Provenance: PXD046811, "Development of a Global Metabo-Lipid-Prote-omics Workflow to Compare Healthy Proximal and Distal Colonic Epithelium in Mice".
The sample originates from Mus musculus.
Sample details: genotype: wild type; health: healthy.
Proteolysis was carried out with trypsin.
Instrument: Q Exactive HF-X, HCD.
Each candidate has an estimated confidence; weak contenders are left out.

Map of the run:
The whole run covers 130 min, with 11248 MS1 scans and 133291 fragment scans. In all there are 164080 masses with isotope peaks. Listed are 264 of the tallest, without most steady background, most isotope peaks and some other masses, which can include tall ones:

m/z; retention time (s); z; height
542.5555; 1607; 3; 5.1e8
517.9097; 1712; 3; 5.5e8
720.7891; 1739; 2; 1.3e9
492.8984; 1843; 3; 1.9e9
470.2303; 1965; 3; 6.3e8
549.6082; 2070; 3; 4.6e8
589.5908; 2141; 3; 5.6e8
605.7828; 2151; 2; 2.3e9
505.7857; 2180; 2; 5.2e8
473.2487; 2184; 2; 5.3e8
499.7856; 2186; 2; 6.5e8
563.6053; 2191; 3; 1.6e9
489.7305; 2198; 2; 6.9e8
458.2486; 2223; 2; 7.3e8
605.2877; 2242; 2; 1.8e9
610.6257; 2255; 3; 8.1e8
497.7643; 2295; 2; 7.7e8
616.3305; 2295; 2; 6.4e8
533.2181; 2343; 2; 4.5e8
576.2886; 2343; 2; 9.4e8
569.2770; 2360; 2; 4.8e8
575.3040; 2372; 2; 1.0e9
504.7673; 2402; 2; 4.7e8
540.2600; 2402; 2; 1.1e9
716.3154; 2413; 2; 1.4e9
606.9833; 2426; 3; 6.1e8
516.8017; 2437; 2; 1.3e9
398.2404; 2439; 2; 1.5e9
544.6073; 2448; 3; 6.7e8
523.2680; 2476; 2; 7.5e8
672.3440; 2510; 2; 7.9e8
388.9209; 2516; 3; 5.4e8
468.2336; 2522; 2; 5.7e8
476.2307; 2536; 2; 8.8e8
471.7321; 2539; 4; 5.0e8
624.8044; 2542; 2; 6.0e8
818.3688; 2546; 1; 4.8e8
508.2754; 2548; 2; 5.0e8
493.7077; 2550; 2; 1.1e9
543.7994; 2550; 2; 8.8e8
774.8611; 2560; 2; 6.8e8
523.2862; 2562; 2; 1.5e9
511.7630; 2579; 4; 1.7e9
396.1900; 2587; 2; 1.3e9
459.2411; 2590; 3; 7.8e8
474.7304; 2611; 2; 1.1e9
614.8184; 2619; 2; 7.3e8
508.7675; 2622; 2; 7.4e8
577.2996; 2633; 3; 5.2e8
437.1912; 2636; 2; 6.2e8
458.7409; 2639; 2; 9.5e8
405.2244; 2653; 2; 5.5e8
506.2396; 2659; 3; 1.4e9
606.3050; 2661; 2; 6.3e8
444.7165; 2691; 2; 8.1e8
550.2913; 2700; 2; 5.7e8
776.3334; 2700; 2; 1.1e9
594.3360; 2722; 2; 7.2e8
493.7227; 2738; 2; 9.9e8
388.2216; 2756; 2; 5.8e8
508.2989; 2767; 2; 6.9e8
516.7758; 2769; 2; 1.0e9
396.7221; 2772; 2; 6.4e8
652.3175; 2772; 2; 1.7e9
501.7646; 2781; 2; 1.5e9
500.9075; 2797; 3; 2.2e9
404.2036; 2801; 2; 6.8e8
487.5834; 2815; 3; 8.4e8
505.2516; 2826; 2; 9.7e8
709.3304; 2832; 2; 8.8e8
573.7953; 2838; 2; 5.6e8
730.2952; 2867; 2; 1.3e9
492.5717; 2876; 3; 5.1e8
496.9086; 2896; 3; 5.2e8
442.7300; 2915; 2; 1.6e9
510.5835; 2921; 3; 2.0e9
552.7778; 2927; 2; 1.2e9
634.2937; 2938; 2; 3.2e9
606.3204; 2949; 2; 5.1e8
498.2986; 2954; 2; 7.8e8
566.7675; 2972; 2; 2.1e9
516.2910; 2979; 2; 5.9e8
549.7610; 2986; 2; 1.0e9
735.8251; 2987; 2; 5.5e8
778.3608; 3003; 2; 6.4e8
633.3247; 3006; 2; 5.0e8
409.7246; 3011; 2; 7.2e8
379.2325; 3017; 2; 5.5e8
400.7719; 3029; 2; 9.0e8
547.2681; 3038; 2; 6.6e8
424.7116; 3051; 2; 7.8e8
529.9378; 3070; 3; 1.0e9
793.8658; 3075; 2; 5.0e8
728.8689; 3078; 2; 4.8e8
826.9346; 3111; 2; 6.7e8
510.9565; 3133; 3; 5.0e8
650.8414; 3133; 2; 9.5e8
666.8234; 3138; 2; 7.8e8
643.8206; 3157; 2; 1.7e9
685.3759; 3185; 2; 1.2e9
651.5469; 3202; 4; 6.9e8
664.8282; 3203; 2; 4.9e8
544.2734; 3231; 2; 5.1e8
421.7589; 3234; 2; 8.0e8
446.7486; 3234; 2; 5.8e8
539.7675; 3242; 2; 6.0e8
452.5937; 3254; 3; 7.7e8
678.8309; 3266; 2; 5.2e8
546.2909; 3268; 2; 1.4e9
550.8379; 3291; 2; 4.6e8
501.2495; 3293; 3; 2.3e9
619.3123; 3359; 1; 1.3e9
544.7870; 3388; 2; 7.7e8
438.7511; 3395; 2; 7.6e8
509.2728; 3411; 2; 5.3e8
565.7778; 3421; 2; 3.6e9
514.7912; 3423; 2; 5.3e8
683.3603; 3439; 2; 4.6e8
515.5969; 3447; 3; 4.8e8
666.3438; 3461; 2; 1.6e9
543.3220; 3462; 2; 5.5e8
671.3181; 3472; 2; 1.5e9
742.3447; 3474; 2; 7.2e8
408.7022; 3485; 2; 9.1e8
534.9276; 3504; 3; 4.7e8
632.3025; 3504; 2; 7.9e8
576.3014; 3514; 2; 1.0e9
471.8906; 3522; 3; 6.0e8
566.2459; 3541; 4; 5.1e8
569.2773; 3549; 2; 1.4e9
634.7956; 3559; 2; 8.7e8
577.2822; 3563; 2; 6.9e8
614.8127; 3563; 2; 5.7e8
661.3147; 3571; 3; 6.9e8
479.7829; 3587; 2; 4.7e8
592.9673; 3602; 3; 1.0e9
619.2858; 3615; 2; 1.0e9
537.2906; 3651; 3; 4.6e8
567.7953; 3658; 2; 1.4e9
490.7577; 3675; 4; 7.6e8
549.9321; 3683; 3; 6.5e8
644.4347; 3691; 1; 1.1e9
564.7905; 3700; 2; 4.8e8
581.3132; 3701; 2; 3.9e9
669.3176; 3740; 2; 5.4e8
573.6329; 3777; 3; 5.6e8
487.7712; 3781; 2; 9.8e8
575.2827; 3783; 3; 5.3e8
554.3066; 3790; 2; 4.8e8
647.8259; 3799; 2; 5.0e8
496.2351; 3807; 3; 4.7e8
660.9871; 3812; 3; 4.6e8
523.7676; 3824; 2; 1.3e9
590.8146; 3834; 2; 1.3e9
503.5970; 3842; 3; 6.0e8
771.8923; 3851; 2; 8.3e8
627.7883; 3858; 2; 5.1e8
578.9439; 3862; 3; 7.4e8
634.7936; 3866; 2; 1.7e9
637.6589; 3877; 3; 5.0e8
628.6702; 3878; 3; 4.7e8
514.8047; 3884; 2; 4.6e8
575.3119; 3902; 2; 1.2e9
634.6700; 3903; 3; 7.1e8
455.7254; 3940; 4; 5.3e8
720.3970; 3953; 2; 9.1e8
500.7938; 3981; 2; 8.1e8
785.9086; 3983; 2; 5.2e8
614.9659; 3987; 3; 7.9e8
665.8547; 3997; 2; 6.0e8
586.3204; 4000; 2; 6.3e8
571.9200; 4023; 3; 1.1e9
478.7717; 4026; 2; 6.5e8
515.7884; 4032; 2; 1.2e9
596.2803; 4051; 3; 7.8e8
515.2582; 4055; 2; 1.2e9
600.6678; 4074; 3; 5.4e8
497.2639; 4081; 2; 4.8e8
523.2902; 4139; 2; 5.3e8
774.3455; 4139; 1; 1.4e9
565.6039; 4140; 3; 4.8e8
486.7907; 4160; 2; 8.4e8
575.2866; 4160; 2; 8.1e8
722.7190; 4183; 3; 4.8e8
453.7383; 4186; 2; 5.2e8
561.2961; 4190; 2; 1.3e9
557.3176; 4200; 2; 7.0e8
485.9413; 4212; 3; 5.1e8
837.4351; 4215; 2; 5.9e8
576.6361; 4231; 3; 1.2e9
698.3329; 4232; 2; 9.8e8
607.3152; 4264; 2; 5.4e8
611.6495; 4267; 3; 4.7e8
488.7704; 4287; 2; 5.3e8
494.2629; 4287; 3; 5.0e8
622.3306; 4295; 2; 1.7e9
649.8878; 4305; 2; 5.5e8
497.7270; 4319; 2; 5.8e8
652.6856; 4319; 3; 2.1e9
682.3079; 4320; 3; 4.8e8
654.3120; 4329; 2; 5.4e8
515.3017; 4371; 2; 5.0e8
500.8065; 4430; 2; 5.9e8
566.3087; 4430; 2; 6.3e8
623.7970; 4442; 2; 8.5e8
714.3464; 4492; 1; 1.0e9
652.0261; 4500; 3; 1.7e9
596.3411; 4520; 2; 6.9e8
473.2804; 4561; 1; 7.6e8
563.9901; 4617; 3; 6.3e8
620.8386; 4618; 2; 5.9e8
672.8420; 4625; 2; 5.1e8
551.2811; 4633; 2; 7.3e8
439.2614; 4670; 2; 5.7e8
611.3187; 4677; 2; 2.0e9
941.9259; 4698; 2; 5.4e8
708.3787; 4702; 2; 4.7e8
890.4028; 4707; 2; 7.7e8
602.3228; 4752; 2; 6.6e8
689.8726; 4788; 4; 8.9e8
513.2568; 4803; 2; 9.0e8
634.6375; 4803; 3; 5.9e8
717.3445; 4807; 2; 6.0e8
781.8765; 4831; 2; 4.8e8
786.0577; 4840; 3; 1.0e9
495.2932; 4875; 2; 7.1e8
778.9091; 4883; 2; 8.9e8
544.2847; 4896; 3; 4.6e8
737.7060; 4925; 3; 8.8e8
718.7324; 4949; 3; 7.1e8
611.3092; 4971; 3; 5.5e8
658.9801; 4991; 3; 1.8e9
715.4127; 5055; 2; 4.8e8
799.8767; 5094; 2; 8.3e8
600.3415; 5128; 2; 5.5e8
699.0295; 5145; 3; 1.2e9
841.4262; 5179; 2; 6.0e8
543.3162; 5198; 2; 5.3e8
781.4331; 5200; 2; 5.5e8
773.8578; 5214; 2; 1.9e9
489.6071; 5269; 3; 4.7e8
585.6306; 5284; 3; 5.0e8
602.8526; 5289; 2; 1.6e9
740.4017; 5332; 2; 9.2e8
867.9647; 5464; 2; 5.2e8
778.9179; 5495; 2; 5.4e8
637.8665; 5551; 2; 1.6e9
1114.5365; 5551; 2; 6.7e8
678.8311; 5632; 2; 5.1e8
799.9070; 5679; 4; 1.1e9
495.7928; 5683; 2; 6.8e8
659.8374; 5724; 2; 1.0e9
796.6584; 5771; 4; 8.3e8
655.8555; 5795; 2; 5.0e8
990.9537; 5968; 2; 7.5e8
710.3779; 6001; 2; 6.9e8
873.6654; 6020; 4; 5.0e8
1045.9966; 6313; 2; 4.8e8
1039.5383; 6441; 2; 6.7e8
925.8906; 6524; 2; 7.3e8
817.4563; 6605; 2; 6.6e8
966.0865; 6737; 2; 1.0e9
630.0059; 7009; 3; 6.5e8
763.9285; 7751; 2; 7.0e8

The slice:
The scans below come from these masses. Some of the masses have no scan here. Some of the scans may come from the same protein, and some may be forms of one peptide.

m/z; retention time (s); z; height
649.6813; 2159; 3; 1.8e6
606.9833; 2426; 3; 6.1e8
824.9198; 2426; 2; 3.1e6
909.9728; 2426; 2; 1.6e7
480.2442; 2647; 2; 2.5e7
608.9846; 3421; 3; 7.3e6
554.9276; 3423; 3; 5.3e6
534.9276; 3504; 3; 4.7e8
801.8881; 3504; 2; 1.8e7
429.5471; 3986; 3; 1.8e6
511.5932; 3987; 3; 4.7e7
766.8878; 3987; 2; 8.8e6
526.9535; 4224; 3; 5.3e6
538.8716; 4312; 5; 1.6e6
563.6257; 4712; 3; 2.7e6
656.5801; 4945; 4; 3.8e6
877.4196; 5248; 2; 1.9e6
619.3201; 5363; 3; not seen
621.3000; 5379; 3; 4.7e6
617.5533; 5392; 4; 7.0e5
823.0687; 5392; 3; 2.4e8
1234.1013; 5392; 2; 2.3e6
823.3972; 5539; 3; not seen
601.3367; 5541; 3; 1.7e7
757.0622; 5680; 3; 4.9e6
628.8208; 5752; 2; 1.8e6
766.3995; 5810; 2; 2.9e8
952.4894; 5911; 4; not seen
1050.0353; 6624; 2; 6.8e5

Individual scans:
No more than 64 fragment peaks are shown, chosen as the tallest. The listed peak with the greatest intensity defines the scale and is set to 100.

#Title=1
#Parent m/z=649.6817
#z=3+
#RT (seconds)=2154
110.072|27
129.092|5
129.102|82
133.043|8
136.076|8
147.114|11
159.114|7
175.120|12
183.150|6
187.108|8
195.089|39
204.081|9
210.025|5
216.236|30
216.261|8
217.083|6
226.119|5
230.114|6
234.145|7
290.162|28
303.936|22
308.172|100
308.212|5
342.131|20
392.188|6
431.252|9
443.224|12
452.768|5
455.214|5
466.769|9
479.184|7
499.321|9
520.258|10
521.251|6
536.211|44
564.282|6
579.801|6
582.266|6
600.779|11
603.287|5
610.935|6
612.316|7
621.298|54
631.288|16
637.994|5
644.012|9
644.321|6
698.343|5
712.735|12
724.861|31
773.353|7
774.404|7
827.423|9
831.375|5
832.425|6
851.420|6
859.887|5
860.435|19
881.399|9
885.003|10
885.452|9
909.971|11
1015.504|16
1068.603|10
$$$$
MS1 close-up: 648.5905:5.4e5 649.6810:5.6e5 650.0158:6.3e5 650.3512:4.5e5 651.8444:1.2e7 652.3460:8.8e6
Peaks accounted for: 147.114: y1, 234.145: y2, 827.423: y9, 1015.504: y11, 724.861: y15²⁺, 774.404: y16²⁺, 860.435: y18²⁺, 909.971: y19²⁺, 499.321: b5, 431.252: b8²⁺, 466.769: b9²⁺, 129.102: y1-H2O, 851.420: y18-H2O²⁺, 644.012: parent-NH3³⁺, 226.119: int. GPA, 110.072: imm H
Peptide: KVATVPQHATSGPGPADVSK (0.99)

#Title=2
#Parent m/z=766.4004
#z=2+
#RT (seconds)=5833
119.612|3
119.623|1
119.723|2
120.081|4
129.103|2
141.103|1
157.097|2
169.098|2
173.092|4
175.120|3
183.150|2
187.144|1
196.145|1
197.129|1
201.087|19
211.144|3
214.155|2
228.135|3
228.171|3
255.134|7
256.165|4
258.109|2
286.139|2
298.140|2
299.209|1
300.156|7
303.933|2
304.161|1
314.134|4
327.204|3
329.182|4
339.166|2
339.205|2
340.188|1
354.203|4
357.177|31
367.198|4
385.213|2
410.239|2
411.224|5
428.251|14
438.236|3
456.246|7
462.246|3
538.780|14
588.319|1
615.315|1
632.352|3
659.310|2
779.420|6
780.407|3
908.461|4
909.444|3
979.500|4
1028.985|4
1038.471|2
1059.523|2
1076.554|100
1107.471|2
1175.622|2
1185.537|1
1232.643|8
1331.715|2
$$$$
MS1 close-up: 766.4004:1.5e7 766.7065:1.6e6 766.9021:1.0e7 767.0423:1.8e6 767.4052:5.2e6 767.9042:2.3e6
Peaks accounted for: 175.120: y1, 462.246: y3, 632.352: y5, 779.420: y6, 908.461: y7, 979.500: y8, 1076.554: y9, 538.780: y9²⁺, 1175.622: y10, 588.319: y10²⁺, 1232.643: y11, 1331.715: y12, 201.087: b2, 300.156: b3, 357.177: b4, 456.246: b5, 1059.523: y9-NH3, 339.166: b4-H2O, 438.236: b5-H2O, 173.092: a2, 329.182: a4, 428.251: a5, 129.103: int. VG-CO, 141.103: int. PA-CO, 157.097: int. VG, 169.098: int. PA, 197.129: int. VP, 256.165: int. VGV, 286.139: int. EVG, 298.140: int. PAE, 615.315: int. PAEFGI, 120.081: imm F
Peptide: AEVGVPAEFGIWTR (0.99)

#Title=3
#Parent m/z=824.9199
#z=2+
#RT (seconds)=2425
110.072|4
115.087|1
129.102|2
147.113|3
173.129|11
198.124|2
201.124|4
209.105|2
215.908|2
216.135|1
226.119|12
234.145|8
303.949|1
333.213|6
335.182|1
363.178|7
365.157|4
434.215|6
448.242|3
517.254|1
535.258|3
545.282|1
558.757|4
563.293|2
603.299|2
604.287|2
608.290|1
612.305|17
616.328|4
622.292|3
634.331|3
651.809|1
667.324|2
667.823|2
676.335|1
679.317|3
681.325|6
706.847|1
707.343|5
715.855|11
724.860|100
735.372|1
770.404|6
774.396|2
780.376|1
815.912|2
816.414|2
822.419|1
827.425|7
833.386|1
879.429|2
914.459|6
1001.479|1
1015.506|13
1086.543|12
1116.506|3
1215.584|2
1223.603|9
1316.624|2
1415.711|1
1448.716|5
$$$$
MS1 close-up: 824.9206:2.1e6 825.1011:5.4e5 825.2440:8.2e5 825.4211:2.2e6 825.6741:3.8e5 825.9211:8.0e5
Relative to scan 1, the neutral mass is about 298.20 Da lighter. The peaks in common include that scan's y1, y2, y9, y11, y15²⁺ and y16²⁺. Shifted by that mass: scan 1's b5 to 201.124 (b2 here).
Peaks accounted for: 147.113: y1, 234.145: y2, 333.213: y3, 448.242: y4, 616.328: y6, 770.404: y8, 827.425: y9, 914.459: y10, 1015.506: y11, 1086.543: y12, 1223.603: y13, 612.305: y13²⁺, 676.335: y14²⁺, 1448.716: y15, 724.860: y15²⁺, 774.396: y16²⁺, 201.124: b2, 563.293: b5, 634.331: b6, 735.372: b7, 822.419: b8, 879.429: b9, 517.254: b11²⁺, 1316.624: b14, 129.102: y1-H2O, 216.135: y2-H2O, 535.258: y12-NH3²⁺, 603.299: y13-H2O²⁺, 667.324: y14-H2O²⁺, 667.823: y14-NH3²⁺, 715.855: y15-H2O²⁺, 545.282: b5-H2O, 173.129: a2, 815.912: parent-H2O²⁺, 198.124: int. PQ-CO, 209.105: int. HA, 226.119: int. PQ, 363.178: int. PQH, 434.215: int. PQHA, 622.292: int. PQHATS, 110.072: imm H, 816.414: parent-H2O²⁺ M+1
Peptide: TVPQHATSGPGPADVSK (0.99)

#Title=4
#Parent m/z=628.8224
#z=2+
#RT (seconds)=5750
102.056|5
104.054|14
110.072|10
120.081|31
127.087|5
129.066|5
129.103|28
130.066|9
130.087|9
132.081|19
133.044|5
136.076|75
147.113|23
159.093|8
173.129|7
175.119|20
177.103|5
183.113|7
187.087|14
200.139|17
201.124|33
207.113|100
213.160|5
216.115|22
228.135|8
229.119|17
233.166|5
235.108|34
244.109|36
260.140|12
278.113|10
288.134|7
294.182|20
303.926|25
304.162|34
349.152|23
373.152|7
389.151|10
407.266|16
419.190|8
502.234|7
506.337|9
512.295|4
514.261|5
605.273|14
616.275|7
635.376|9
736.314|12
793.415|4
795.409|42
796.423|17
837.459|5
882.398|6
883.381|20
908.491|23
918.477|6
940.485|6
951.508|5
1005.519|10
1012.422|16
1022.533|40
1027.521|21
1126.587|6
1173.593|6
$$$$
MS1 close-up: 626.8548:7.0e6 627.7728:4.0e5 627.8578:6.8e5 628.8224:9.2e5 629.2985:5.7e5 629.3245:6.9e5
Peaks accounted for: 147.113: y1, 294.182: y2, 407.266: y3, 506.337: y4, 635.376: y5, 795.409: y6, 908.491: y7, 1022.533: y8, 235.108: b2, 349.152: b3, 129.103: y1-H2O, 130.087: y1-NH3, 207.113: a2, 200.139: int. NL-CO, 201.124: int. EV-CO, 213.160: int. VL, 228.135: int. NL, 229.119: int. EV, 278.113: int. YN, 389.151: int. C[+57.0215]EV, 502.234: int. LC[+57.0215]EV, 102.056: imm E, 120.081: imm F, 133.044: imm C(cam), 136.076: imm Y
Peptide: AYNLC[+57.0215]EVLFK (0.99)

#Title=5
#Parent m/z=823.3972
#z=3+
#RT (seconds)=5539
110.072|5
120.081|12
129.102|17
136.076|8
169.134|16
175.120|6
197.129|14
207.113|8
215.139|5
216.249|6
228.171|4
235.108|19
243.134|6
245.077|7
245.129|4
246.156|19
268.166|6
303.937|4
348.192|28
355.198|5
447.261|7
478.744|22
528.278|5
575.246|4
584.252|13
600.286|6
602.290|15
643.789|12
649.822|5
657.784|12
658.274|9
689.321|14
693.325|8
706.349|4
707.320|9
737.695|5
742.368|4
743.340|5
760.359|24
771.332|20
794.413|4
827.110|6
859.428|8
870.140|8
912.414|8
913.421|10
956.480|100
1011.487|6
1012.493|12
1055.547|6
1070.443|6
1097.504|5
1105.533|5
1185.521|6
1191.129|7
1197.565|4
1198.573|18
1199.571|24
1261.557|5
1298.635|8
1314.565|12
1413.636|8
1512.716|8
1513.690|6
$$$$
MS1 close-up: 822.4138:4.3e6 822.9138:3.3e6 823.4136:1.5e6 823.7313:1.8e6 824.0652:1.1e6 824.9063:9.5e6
Peaks accounted for: 175.120: y1, 246.156: y2, 602.290: y6, 689.321: y7, 760.359: y8, 859.428: y9, 956.480: y10, 478.744: y10²⁺, 1055.547: y11, 528.278: y11²⁺, 771.332: b6, 1070.443: b9, 584.252: b10²⁺, 1314.565: b11, 657.784: b11²⁺, 1413.636: b12, 707.320: b12²⁺, 575.246: b10-H2O²⁺, 235.108: a2, 743.340: a6, 169.134: int. VP-CO, 197.129: int. VP, 245.077: int. N[+0.9840]E, 245.129: int. PF, 268.166: int. PVA, 355.198: int. PVAS, 110.072: imm H, 120.081: imm F
Peptide: FN[+0.9840]EEHIPDSPFVVPVASPSGDAR (0.95)

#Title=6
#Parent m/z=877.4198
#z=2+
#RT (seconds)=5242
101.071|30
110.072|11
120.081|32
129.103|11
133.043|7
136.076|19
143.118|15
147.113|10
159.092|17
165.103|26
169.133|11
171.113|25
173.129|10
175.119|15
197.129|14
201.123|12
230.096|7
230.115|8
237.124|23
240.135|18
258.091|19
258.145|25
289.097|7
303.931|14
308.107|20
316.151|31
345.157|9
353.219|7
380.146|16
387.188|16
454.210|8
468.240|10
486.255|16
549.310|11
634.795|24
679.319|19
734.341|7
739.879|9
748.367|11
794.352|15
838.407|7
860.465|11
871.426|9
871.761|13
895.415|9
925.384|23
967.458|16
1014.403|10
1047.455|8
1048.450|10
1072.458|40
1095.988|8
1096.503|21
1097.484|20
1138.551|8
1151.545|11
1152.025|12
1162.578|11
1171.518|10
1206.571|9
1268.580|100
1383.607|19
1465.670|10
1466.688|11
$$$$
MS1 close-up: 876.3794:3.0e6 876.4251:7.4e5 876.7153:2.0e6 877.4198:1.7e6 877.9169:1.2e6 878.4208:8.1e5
Peaks accounted for: 175.119: y1, 679.319: y6, 794.352: y7, 925.384: y8, 1072.458: y9, 1171.518: y10, 1268.580: y11, 634.795: y11²⁺, 1383.607: y12, 171.113: b2, 258.145: b3, 486.255: b5, 240.135: b3-H2O, 353.219: b4-H2O, 468.240: b5-H2O, 143.118: a2, 169.133: int. PV-CO, 173.129: int. SL-CO, 197.129: int. PV, 201.123: int. SL, 316.151: int. SLD, 387.188: int. ASLD, 101.071: imm Q, 120.081: imm F
Peptide: VASLDPVFMDSQSMAR (0.99)

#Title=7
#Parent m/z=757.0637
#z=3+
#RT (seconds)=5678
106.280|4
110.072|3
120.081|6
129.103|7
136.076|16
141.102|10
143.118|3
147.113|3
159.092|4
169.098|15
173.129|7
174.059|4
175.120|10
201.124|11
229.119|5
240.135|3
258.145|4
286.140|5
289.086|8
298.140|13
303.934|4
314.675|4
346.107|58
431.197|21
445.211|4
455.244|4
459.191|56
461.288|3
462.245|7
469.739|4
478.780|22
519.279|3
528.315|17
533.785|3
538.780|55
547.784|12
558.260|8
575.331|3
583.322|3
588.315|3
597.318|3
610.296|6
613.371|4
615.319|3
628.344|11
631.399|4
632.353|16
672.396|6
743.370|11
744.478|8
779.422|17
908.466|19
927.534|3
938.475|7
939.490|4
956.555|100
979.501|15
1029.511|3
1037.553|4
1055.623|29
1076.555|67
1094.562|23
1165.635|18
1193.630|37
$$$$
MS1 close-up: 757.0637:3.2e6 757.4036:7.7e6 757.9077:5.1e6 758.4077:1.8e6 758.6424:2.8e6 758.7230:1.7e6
Against scan 2, this peptide measures about 737.38 Da heavier. The peaks in common include scan 2's y3, y5, y6, y7, y8, y9, y9²⁺ and y10²⁺. Moved by the same mass: scan 2's b2 to 938.475 (b10 here), b4 to 1094.562 (b12 here), b5 to 1193.630 (b13 here).
Peaks accounted for: 175.120: y1, 462.245: y3, 575.331: y4, 632.353: y5, 779.422: y6, 908.466: y7, 979.501: y8, 1076.555: y9, 538.780: y9²⁺, 588.315: y10²⁺, 938.475: b10, 469.739: b10²⁺, 1094.562: b12, 547.784: b12²⁺, 1193.630: b13, 597.318: b13²⁺, 1165.635: a13, 286.140: int. EVG, 298.140: int. PAE, 445.211: int. PAEF, 615.319: int. PAEFGI, 120.081: imm F, 159.092: imm W
Peptide: AGGPGLERAEVGVPAEFGIWTR (0.99)

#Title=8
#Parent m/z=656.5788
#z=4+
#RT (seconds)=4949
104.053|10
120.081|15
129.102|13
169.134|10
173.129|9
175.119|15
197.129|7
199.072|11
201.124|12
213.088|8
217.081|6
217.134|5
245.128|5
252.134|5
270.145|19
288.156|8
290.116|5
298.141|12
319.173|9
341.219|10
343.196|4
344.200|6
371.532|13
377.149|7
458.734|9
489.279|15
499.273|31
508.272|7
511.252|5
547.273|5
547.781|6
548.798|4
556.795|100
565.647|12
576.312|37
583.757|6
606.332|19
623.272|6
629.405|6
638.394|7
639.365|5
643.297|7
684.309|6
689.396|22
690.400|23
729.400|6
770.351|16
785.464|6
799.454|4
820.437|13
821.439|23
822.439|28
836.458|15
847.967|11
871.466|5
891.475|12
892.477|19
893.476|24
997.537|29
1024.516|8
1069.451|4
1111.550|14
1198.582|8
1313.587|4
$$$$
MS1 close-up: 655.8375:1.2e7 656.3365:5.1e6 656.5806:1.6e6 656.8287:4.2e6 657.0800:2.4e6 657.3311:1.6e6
Peaks accounted for: 175.119: y1, 458.734: y9²⁺, 508.272: y10²⁺, 556.795: y11²⁺, 371.532: y11³⁺, 606.332: y12²⁺, 729.400: y14²⁺, 821.439: y16²⁺, 770.351: b6, 1069.451: b9, 583.757: b10²⁺, 1313.587: b11, 499.273: y4-H2O, 547.781: y11-H2O²⁺, 344.200: int. PFV, 120.081: imm F
Peptide: FNEEHIPDSPFVVPVASPSGDARR (0.90)
Likely interfering peptide: LSSMAMISGLSGR/2 at m/z 655.34, with 201.124: b2, 288.156: b3, 319.173: y3, 489.279: y5, 576.312: y6, 689.396: y7, 820.437: y8, 891.475: y9

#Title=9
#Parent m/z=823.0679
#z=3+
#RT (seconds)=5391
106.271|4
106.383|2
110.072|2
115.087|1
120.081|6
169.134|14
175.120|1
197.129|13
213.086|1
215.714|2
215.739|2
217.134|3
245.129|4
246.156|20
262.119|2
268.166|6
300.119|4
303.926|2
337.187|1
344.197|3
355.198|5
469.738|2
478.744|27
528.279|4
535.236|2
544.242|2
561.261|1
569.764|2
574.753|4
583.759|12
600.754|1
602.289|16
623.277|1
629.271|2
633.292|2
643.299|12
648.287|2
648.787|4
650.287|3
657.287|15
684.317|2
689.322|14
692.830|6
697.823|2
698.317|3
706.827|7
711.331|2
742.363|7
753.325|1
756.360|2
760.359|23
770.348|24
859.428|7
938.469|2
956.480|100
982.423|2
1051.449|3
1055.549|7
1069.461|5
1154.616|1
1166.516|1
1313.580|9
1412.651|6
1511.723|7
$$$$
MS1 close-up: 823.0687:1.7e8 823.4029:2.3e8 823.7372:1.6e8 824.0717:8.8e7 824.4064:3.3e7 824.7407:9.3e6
Compared with scan 5, this peptide measures about 0.99 Da lighter. Recurring here: scan 5's y6, y7, y8, y9, y10, y10²⁺, y11 and y11²⁺. Moved by the same mass, divided by the ion's charge: that scan's b6 to 770.348, b9 to 1069.461, b10²⁺ to 583.759, b11 to 1313.580, b12 to 1412.651.
Peaks accounted for: 175.120: y1, 246.156: y2, 602.289: y6, 689.322: y7, 760.359: y8, 859.428: y9, 956.480: y10, 478.744: y10²⁺, 1055.549: y11, 528.279: y11²⁺, 1154.616: y12, 262.119: b2, 770.348: b6, 982.423: b8, 1069.461: b9, 535.236: b9²⁺, 1166.516: b10, 583.759: b10²⁺, 1313.580: b11, 1412.651: b12, 706.827: b12²⁺, 1511.723: b13, 756.360: b13²⁺, 938.469: y10-H2O, 469.738: y10-H2O²⁺, 753.325: b6-NH3, 1051.449: b9-H2O, 574.753: b10-H2O²⁺, 648.287: b11-H2O²⁺, 648.787: b11-NH3²⁺, 697.823: b12-H2O²⁺, 698.317: b12-NH3²⁺, 169.134: int. VP-CO, 197.129: int. VP, 213.086: int. PD, 217.134: int. PF-CO, 245.129: int. PF, 268.166: int. PVA, 300.119: int. PDS, 344.197: int. PFV, 355.198: int. PVAS, 544.242: int. PDSPF, 110.072: imm H, 120.081: imm F
Peptide: FNEEHIPDSPFVVPVASPSGDAR (0.99)

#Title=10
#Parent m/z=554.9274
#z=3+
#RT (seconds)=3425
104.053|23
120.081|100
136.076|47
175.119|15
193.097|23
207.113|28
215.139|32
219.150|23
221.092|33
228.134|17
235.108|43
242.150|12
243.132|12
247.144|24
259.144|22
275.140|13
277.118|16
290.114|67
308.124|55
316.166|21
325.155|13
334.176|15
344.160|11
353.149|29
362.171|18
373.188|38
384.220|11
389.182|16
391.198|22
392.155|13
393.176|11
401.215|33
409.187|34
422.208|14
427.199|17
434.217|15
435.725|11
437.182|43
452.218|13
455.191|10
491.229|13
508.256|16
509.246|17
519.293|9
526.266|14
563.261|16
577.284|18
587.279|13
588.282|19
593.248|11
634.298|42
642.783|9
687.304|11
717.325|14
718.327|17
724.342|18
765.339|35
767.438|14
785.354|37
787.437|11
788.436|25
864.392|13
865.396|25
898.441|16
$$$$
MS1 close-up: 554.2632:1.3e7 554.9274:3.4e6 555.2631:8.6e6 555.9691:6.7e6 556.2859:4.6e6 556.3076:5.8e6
Peaks accounted for: 175.119: y1, 434.217: y3, 563.261: y4, 634.298: y5, 765.339: y6, 724.342: y12²⁺, 785.354: b7, 393.176: b7²⁺, 898.441: b8, 104.053: imm M
Peptide: SQSRPNDIMAEVC[+57.0215]R (0.99)

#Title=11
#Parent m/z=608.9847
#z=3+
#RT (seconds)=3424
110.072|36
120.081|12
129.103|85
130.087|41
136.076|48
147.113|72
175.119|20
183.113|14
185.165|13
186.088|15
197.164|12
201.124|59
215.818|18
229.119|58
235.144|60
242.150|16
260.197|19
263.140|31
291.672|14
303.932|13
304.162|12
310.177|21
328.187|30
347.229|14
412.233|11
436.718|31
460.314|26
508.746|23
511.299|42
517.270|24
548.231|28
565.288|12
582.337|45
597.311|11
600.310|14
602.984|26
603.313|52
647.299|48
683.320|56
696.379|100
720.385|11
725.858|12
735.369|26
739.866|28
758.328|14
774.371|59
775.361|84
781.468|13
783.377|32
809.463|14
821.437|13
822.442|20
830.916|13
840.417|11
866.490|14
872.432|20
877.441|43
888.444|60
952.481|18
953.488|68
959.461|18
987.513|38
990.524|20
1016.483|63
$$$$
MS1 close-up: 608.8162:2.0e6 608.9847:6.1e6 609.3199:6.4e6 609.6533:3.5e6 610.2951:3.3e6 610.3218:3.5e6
Peaks accounted for: 147.113: y1, 260.197: y2, 347.229: y3, 460.314: y4, 735.369: y6, 872.432: y7, 436.718: y7²⁺, 959.461: y8, 1016.483: y9, 508.746: y9²⁺, 565.288: y10²⁺, 412.233: b4, 511.299: b5, 582.337: b6, 291.672: b6²⁺, 696.379: b7, 809.463: b8, 866.490: b9, 683.320: b13²⁺, 739.866: b14²⁺, 783.377: b15²⁺, 129.103: y1-H2O, 130.087: y1-NH3, 774.371: b15-H2O²⁺, 830.916: b16-H2O²⁺, 781.468: a8, 602.984: parent-H2O³⁺, 603.313: parent-NH3³⁺, 183.113: int. LS-H2O, 186.088: int. AN, 201.124: int. LS, 229.119: int. DL, 110.072: imm H
Peptide: RAPSVANIGSHC[+57.0215]DLSLK (0.99)

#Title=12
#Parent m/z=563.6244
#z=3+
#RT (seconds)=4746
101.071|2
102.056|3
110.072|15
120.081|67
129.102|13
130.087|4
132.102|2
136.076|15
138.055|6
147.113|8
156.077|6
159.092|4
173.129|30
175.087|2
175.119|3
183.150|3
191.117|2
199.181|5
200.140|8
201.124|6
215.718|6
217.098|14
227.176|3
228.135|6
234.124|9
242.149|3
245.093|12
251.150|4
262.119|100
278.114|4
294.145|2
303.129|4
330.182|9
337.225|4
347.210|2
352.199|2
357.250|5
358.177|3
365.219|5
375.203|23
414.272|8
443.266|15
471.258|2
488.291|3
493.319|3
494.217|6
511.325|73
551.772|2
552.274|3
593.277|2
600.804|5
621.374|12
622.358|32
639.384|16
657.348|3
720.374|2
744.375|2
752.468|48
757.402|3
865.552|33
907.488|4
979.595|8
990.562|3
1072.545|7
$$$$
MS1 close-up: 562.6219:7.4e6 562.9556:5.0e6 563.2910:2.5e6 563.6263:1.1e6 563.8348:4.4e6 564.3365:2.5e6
Peaks accounted for: 147.113: y1, 757.402: y6, 1072.545: y9, 201.124: b2, 129.102: y1-H2O, 130.087: y1-NH3, 173.129: a2, 101.071: imm Q, 110.072: imm H
Peptide: SISTN[+0.9840]ISDLTLQHMK (0.20) / SISTNISDLTLQHMK at M+1 (0.10)
A deamidated peptide is hard to tell from a heavier isotope of the unmodified one.

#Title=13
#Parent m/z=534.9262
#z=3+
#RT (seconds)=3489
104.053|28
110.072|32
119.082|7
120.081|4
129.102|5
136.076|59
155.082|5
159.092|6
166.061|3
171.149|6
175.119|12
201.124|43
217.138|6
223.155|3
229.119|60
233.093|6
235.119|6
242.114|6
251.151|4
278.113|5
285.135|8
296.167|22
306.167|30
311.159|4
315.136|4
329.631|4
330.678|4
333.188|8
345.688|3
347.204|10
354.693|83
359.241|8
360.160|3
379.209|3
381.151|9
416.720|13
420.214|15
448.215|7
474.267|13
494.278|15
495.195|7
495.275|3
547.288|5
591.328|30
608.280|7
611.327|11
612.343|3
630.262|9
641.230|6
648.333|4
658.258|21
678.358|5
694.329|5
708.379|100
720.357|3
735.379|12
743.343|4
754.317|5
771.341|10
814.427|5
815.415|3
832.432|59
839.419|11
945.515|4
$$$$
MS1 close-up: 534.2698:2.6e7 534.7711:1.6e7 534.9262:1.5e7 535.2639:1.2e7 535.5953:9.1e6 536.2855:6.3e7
Peaks accounted for: 175.119: y1, 347.204: y3, 494.278: y4, 591.328: y5, 296.167: y5²⁺, 678.358: y6, 735.379: y7, 832.432: y8, 416.720: y8²⁺, 945.515: y9, 720.357: y13²⁺, 278.113: b2, 658.258: b5, 329.631: b5²⁺, 771.341: b6, 330.678: y6-H2O²⁺, 814.427: y8-H2O, 641.230: b5-NH3, 754.317: b6-NH3, 630.262: a5, 743.343: a6, 242.114: int. PGS, 379.209: int. QHI, 381.151: int. DQH, 495.195: int. NDQH, 110.072: imm H, 120.081: imm F, 136.076: imm Y
Peptide: YNDQHIPGSPFTAR (0.99)
Likely interfering peptide: DLMPHDLAR/2 at m/z 534.27, with 229.119: b2, 359.241: y3, 360.160: b3, 474.267: y4, 611.327: y5, 708.379: y6, 839.419: y7

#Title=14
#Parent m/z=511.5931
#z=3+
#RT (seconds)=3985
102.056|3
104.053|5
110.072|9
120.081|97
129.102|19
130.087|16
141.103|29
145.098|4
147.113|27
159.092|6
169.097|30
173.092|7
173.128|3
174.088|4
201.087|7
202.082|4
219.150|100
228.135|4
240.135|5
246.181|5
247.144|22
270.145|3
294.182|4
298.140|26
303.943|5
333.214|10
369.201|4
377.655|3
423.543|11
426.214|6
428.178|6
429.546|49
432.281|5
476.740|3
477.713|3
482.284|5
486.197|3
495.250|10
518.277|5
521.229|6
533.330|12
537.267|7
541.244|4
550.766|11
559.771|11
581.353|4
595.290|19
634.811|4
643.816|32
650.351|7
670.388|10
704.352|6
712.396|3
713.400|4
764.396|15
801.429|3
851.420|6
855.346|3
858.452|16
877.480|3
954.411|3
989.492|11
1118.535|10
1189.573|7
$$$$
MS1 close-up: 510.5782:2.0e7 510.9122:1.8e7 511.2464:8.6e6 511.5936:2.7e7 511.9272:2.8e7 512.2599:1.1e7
Peaks accounted for: 147.113: y1, 246.181: y2, 333.214: y3, 432.281: y4, 533.330: y5, 670.388: y6, 801.429: y7, 858.452: y8, 989.492: y9, 495.250: y9²⁺, 1118.535: y10, 559.771: y10²⁺, 1189.573: y11, 595.290: y11²⁺, 643.816: y12²⁺, 429.546: y12³⁺, 247.144: b2, 129.102: y1-H2O, 130.087: y1-NH3, 550.766: y10-H2O²⁺, 634.811: y12-H2O²⁺, 219.150: a2, 141.103: int. PA-CO, 169.097: int. PA, 173.092: int. AE-CO, 201.087: int. AE, 298.140: int. PAE, 102.056: imm E, 104.053: imm M, 110.072: imm H, 120.081: imm F
Peptide: FVPAEMGMHTVSVK (0.99)
Likely interfering peptide: NSAEETWMVIHGR/3 at m/z 510.58, with 202.082: b2, 369.201: y3, 482.284: y4, 581.353: y5, 712.396: y6

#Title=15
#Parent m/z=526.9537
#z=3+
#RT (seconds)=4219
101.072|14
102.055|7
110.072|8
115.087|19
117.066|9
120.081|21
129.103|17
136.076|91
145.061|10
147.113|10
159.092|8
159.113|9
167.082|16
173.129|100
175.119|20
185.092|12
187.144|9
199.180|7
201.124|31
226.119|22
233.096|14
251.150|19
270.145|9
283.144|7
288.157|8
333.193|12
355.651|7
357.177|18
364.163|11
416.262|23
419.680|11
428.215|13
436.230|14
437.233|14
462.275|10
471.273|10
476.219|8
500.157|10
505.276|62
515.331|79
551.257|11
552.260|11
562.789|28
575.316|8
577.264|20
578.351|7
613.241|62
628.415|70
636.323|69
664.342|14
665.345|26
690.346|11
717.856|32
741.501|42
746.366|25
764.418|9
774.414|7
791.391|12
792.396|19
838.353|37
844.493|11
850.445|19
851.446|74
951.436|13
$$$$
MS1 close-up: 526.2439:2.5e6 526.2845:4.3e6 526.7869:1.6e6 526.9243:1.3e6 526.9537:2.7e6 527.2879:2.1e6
Peaks accounted for: 175.119: y1, 416.262: y3, 515.331: y4, 628.415: y5, 741.501: y6, 251.150: b2, 613.241: b5, 355.651: b6²⁺, 838.353: b7, 419.680: b7²⁺, 951.436: b8, 476.219: b8²⁺, 500.157: int. HC[+57.0215]SD, 101.072: imm Q, 110.072: imm H
Peptide: IHC[+57.0215]SDPQLIVQLR (0.99)

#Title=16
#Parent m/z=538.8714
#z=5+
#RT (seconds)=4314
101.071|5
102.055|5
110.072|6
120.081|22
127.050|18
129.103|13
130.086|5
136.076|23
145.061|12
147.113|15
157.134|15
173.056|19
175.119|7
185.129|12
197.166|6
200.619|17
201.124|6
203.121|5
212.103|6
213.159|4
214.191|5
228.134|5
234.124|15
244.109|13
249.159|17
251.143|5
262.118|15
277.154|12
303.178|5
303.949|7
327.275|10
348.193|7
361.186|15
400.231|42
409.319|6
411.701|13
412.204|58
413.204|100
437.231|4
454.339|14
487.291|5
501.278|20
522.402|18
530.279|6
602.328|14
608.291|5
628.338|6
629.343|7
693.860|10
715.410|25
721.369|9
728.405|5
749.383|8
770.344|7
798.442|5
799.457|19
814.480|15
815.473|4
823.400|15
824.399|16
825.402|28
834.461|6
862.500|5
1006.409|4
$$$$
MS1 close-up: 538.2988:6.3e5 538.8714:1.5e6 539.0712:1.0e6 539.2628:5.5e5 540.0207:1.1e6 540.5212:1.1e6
Peaks accounted for: 175.119: y1, 303.178: y3, 400.231: y4, 200.619: y4²⁺, 501.278: y5, 251.143: y5²⁺, 185.129: b2, 693.860: y12-NH3²⁺, 157.134: a2, 348.193: int. FVT, 102.055: imm E, 110.072: imm H, 120.081: imm F, 136.076: imm Y
Peptide: LAADNSKDPYDPHKVYEFVTPGAR (0.60)

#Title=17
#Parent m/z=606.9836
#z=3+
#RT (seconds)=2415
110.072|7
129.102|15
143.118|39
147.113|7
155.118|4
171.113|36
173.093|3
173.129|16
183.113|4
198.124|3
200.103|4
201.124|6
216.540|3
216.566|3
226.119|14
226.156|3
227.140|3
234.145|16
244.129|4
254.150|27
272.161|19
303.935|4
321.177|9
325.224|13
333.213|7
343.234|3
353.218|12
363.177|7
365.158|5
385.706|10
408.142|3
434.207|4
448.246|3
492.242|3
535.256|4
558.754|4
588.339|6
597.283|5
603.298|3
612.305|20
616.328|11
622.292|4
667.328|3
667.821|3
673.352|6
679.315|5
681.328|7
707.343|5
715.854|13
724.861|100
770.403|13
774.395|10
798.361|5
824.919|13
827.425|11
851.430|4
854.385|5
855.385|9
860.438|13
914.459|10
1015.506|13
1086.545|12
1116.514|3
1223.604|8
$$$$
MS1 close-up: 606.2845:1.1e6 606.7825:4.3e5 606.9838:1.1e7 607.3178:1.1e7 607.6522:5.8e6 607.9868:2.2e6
Against scan 1, this peptide measures about 128.09 Da lighter. Shared peaks include that scan's y1, y2, y9, y11, y15²⁺, y16²⁺ and y18²⁺.
Peaks accounted for: 147.113: y1, 234.145: y2, 333.213: y3, 616.328: y6, 673.352: y7, 770.403: y8, 385.706: y8²⁺, 827.425: y9, 914.459: y10, 1015.506: y11, 1086.545: y12, 1223.604: y13, 612.305: y13²⁺, 724.861: y15²⁺, 774.395: y16²⁺, 824.919: y17²⁺, 860.438: y18²⁺, 171.113: b2, 272.161: b3, 129.102: y1-H2O, 603.298: y13-H2O²⁺, 667.328: y14-H2O²⁺, 667.821: y14-NH3²⁺, 715.854: y15-H2O²⁺, 851.430: y18-H2O²⁺, 254.150: b3-H2O, 353.218: b4-H2O, 143.118: a2, 173.093: int. AT, 173.129: int. TV-CO, 183.113: int. TV-H2O, 198.124: int. PQ-CO, 201.124: int. TV, 226.119: int. PQ, 363.177: int. PQH, 622.292: int. PQHATS, 110.072: imm H
Peptide: VATVPQHATSGPGPADVSK (0.99)

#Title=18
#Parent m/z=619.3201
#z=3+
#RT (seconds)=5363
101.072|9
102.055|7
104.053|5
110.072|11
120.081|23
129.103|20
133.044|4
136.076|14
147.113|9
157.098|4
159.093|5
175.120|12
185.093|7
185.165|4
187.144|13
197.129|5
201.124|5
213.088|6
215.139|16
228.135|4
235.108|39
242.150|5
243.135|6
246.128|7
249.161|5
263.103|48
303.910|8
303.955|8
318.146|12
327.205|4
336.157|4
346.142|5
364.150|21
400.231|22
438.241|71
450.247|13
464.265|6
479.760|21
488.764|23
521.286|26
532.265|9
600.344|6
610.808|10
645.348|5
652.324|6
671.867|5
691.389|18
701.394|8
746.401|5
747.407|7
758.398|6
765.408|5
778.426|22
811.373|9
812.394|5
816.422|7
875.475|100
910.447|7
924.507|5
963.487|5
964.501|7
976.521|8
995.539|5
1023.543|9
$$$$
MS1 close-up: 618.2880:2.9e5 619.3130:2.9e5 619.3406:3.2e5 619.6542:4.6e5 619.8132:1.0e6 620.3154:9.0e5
Peaks accounted for: 175.120: y1, 400.231: y4, 600.344: y6, 701.394: y7, 816.422: y8, 963.487: y9, 652.324: b5, 765.408: b6, 318.146: b5-NH3²⁺, 747.407: b6-H2O, 101.072: a1, 110.072: imm H, 120.081: imm F, 159.093: imm W
Peptide: QHWTVLQFDTSLPAGR (0.99)
Likely interfering peptide: DFTPSGIAGAFR/2 at m/z 619.81, with 263.103: b2, 364.150: b3, 450.247: y4, 521.286: y5, 691.389: y7, 778.426: y8, 875.475: y9, 976.521: y10

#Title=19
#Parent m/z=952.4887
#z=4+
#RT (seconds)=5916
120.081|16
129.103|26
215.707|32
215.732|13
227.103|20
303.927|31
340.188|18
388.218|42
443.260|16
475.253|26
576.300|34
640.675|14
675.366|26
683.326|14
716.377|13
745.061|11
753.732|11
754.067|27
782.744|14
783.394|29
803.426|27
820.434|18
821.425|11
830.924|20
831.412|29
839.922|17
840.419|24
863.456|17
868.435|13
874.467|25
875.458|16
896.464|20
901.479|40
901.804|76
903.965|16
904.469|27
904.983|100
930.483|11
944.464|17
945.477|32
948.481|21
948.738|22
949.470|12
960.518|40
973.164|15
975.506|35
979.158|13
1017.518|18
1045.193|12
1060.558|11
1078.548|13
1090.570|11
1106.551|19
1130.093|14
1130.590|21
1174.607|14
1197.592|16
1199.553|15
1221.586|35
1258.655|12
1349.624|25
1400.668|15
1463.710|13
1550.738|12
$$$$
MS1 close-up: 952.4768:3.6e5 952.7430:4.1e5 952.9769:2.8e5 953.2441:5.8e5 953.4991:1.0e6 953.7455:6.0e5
Peaks accounted for: 388.218: y4, 475.253: y5, 576.300: y6, 675.366: y7, 803.426: y8, 874.467: y9, 975.506: y10, 1106.551: y11, 1221.586: y12, 944.464: y18²⁺, 1090.570: b11, 683.326: b13²⁺, 839.922: b16²⁺, 903.965: b17²⁺, 960.518: b18²⁺, 640.675: b18³⁺, 129.103: y1-H2O, 830.924: b16-H2O²⁺, 831.412: b16-NH3²⁺, 840.419: b16²⁺ M+1, 904.469: b17²⁺ M+1
Peptide: RAPSVANIGSHC[+57.0215]DLSLKIP[+15.9949]EISIQ[-17.0265]DMTAQVTSPSGK (0.35)

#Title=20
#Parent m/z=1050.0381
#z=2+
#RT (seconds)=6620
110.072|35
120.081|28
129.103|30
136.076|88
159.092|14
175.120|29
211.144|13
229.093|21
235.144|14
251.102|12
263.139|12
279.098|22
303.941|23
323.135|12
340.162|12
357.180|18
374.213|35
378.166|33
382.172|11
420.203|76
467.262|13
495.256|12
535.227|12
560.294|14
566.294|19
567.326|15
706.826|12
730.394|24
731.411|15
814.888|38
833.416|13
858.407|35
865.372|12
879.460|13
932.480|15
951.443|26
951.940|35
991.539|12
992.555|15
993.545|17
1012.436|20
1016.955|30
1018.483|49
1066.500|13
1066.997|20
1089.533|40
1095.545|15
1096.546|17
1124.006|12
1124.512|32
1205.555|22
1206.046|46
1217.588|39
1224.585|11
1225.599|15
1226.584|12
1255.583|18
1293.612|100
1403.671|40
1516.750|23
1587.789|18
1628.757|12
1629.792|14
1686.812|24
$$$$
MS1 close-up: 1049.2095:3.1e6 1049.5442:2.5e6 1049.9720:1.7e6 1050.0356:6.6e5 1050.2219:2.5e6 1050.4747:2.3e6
Peaks accounted for: 175.120: y1, 374.213: y3, 560.294: y4, 833.416: y6, 1018.483: y8, 1089.533: y9, 1217.588: y10, 1403.671: y11, 1516.750: y12, 1587.789: y13, 879.460: y15²⁺, 382.172: b5-NH3, 495.256: b6-NH3, 566.294: b7-NH3, 229.093: int. GNG, 159.092: imm W
Peptide: GLGNGLALWQAGQC[+57.0215]LWAQR (0.99)

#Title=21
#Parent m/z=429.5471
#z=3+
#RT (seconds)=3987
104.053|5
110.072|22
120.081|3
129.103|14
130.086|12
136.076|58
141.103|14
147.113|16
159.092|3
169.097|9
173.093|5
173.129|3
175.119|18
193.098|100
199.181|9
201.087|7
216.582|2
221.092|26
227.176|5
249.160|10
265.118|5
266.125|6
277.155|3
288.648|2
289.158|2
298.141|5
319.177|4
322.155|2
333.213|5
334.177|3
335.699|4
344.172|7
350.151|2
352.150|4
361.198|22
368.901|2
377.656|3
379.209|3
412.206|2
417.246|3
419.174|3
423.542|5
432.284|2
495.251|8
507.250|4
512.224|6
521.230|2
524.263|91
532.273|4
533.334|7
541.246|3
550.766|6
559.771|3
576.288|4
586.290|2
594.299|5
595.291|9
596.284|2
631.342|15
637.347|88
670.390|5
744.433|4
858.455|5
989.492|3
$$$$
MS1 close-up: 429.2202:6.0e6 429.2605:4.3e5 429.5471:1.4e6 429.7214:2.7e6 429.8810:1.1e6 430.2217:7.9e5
Compared with scan 14, the neutral mass is about 246.14 Da lighter. The two peak together, so the shorter may have broken off the longer in the ion source. The peaks in common include scan 14's y4, y5, y6, y8, y9, y9²⁺, y10²⁺ and y11²⁺.
Peaks accounted for: 147.113: y1, 333.213: y3, 432.284: y4, 533.334: y5, 670.390: y6, 335.699: y6²⁺, 858.455: y8, 989.492: y9, 495.251: y9²⁺, 559.771: y10²⁺, 595.291: y11²⁺, 169.097: b2, 298.141: b3, 377.656: b7²⁺, 521.230: b10²⁺, 129.103: y1-H2O, 130.086: y1-NH3, 550.766: y10-H2O²⁺, 586.290: y11-H2O²⁺, 419.174: b8-H2O²⁺, 512.224: b10-H2O²⁺, 141.103: a2, 423.542: parent-H2O³⁺, 104.053: imm M, 110.072: imm H
Peptide: PAEMGMHTVSVK (0.99)

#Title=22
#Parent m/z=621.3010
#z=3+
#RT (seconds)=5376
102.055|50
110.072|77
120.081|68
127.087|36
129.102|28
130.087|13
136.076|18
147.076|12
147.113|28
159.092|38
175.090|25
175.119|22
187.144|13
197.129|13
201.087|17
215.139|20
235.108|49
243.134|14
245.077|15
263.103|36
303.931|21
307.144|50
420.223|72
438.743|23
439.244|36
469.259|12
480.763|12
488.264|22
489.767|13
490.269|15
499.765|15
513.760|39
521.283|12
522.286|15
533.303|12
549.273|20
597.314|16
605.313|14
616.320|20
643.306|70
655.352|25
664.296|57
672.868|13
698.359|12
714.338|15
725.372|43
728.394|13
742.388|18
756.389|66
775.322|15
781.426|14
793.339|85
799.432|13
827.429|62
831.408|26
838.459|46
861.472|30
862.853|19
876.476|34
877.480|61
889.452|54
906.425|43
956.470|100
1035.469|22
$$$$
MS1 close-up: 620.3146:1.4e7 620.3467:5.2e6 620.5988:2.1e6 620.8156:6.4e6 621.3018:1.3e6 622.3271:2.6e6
Peaks accounted for: 147.113: y1, 307.144: y2, 549.273: y4, 664.296: y5, 793.339: y6, 906.425: y7, 1035.469: y8, 643.306: b5, 756.389: b6, 827.429: b7, 956.470: b8, 129.102: y1-H2O, 130.087: y1-NH3, 127.087: b2-NH3²⁺, 728.394: a6, 799.432: a7, 102.055: imm E
Peptide: LRDEELAELEDELC[+57.0215]K (0.99)

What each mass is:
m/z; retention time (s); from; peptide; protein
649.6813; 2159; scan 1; KVATVPQHATSGPGPADVSK; Flna
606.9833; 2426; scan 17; VATVPQHATSGPGPADVSK; Flna
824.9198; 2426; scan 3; TVPQHATSGPGPADVSK; Flna
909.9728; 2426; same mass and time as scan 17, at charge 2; VATVPQHATSGPGPADVSK; Flna
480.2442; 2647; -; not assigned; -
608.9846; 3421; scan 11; RAPSVANIGSHC[+57.0215]DLSLK; Flna
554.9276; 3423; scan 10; SQSRPNDIMAEVC[+57.0215]R; Prkaa1
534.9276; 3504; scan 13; YNDQHIPGSPFTAR; Flna
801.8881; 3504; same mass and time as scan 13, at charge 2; YNDQHIPGSPFTAR; Flna
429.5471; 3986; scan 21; PAEMGMHTVSVK; Flna
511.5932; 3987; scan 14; FVPAEMGMHTVSVK; Flna
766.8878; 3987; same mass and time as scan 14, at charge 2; FVPAEMGMHTVSVK; Flna
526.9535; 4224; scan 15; IHC[+57.0215]SDPQLIVQLR; Tradd
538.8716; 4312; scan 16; LAADNSKDPYDPHKVYEFVTPGAR (uncertain); Irf3, if the peptide is right
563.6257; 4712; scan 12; SISTN[+0.9840]ISDLTLQHMK (only a guess); Sntg2, if the peptide is right
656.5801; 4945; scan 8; FNEEHIPDSPFVVPVASPSGDARR; Flna
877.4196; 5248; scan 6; VASLDPVFMDSQSMAR; Sntg2
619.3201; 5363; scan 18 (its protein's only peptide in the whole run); QHWTVLQFDTSLPAGR; Rabepk (rests on one peptide)
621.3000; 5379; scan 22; LRDEELAELEDELC[+57.0215]K; Tradd
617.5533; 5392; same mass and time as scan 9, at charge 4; FNEEHIPDSPFVVPVASPSGDAR; Flna
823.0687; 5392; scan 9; FNEEHIPDSPFVVPVASPSGDAR; Flna
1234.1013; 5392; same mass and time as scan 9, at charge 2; FNEEHIPDSPFVVPVASPSGDAR; Flna
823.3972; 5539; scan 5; FN[+0.9840]EEHIPDSPFVVPVASPSGDAR; Flna
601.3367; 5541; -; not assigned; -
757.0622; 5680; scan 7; AGGPGLERAEVGVPAEFGIWTR; Flna
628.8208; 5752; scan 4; AYNLC[+57.0215]EVLFK; Sntg2
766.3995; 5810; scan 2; AEVGVPAEFGIWTR; Flna
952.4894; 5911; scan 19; RAPSVANIGSHC[+57.0215]DLSLKIP[+15.9949]EISIQ[-17.0265]DMTAQVTSPSGK (only a guess); Flna, if the peptide is right
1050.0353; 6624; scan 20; GLGNGLALWQAGQC[+57.0215]LWAQR; Irf3

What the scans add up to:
- Scans 1, 2, 3, 5, 7, 8, 9, 11, 13, 14, 17 and 21: 11 peptides of Filamin-A (Flna, Q8BTM8). These scans cover residues 1938-1951, 2149-2165, 2202-2215, 2243-2264, 2311-2334 and 2540-2559 of its 2647 residues. Scan 19 may belong here too.
- Scans 4 and 6: 2 peptides of Gamma-2-syntrophin (Sntg2, Q925E0). These scans cover residues 347-356 and 518-533 of its 539 residues. Scan 12 may belong here too.
- Scans 15 and 22: 2 peptides of Tumor necrosis factor receptor type 1-associated DEATH domain protein (Tradd, Q3U0V2). These scans cover residues 64-76 and 147-161 of its 310 residues.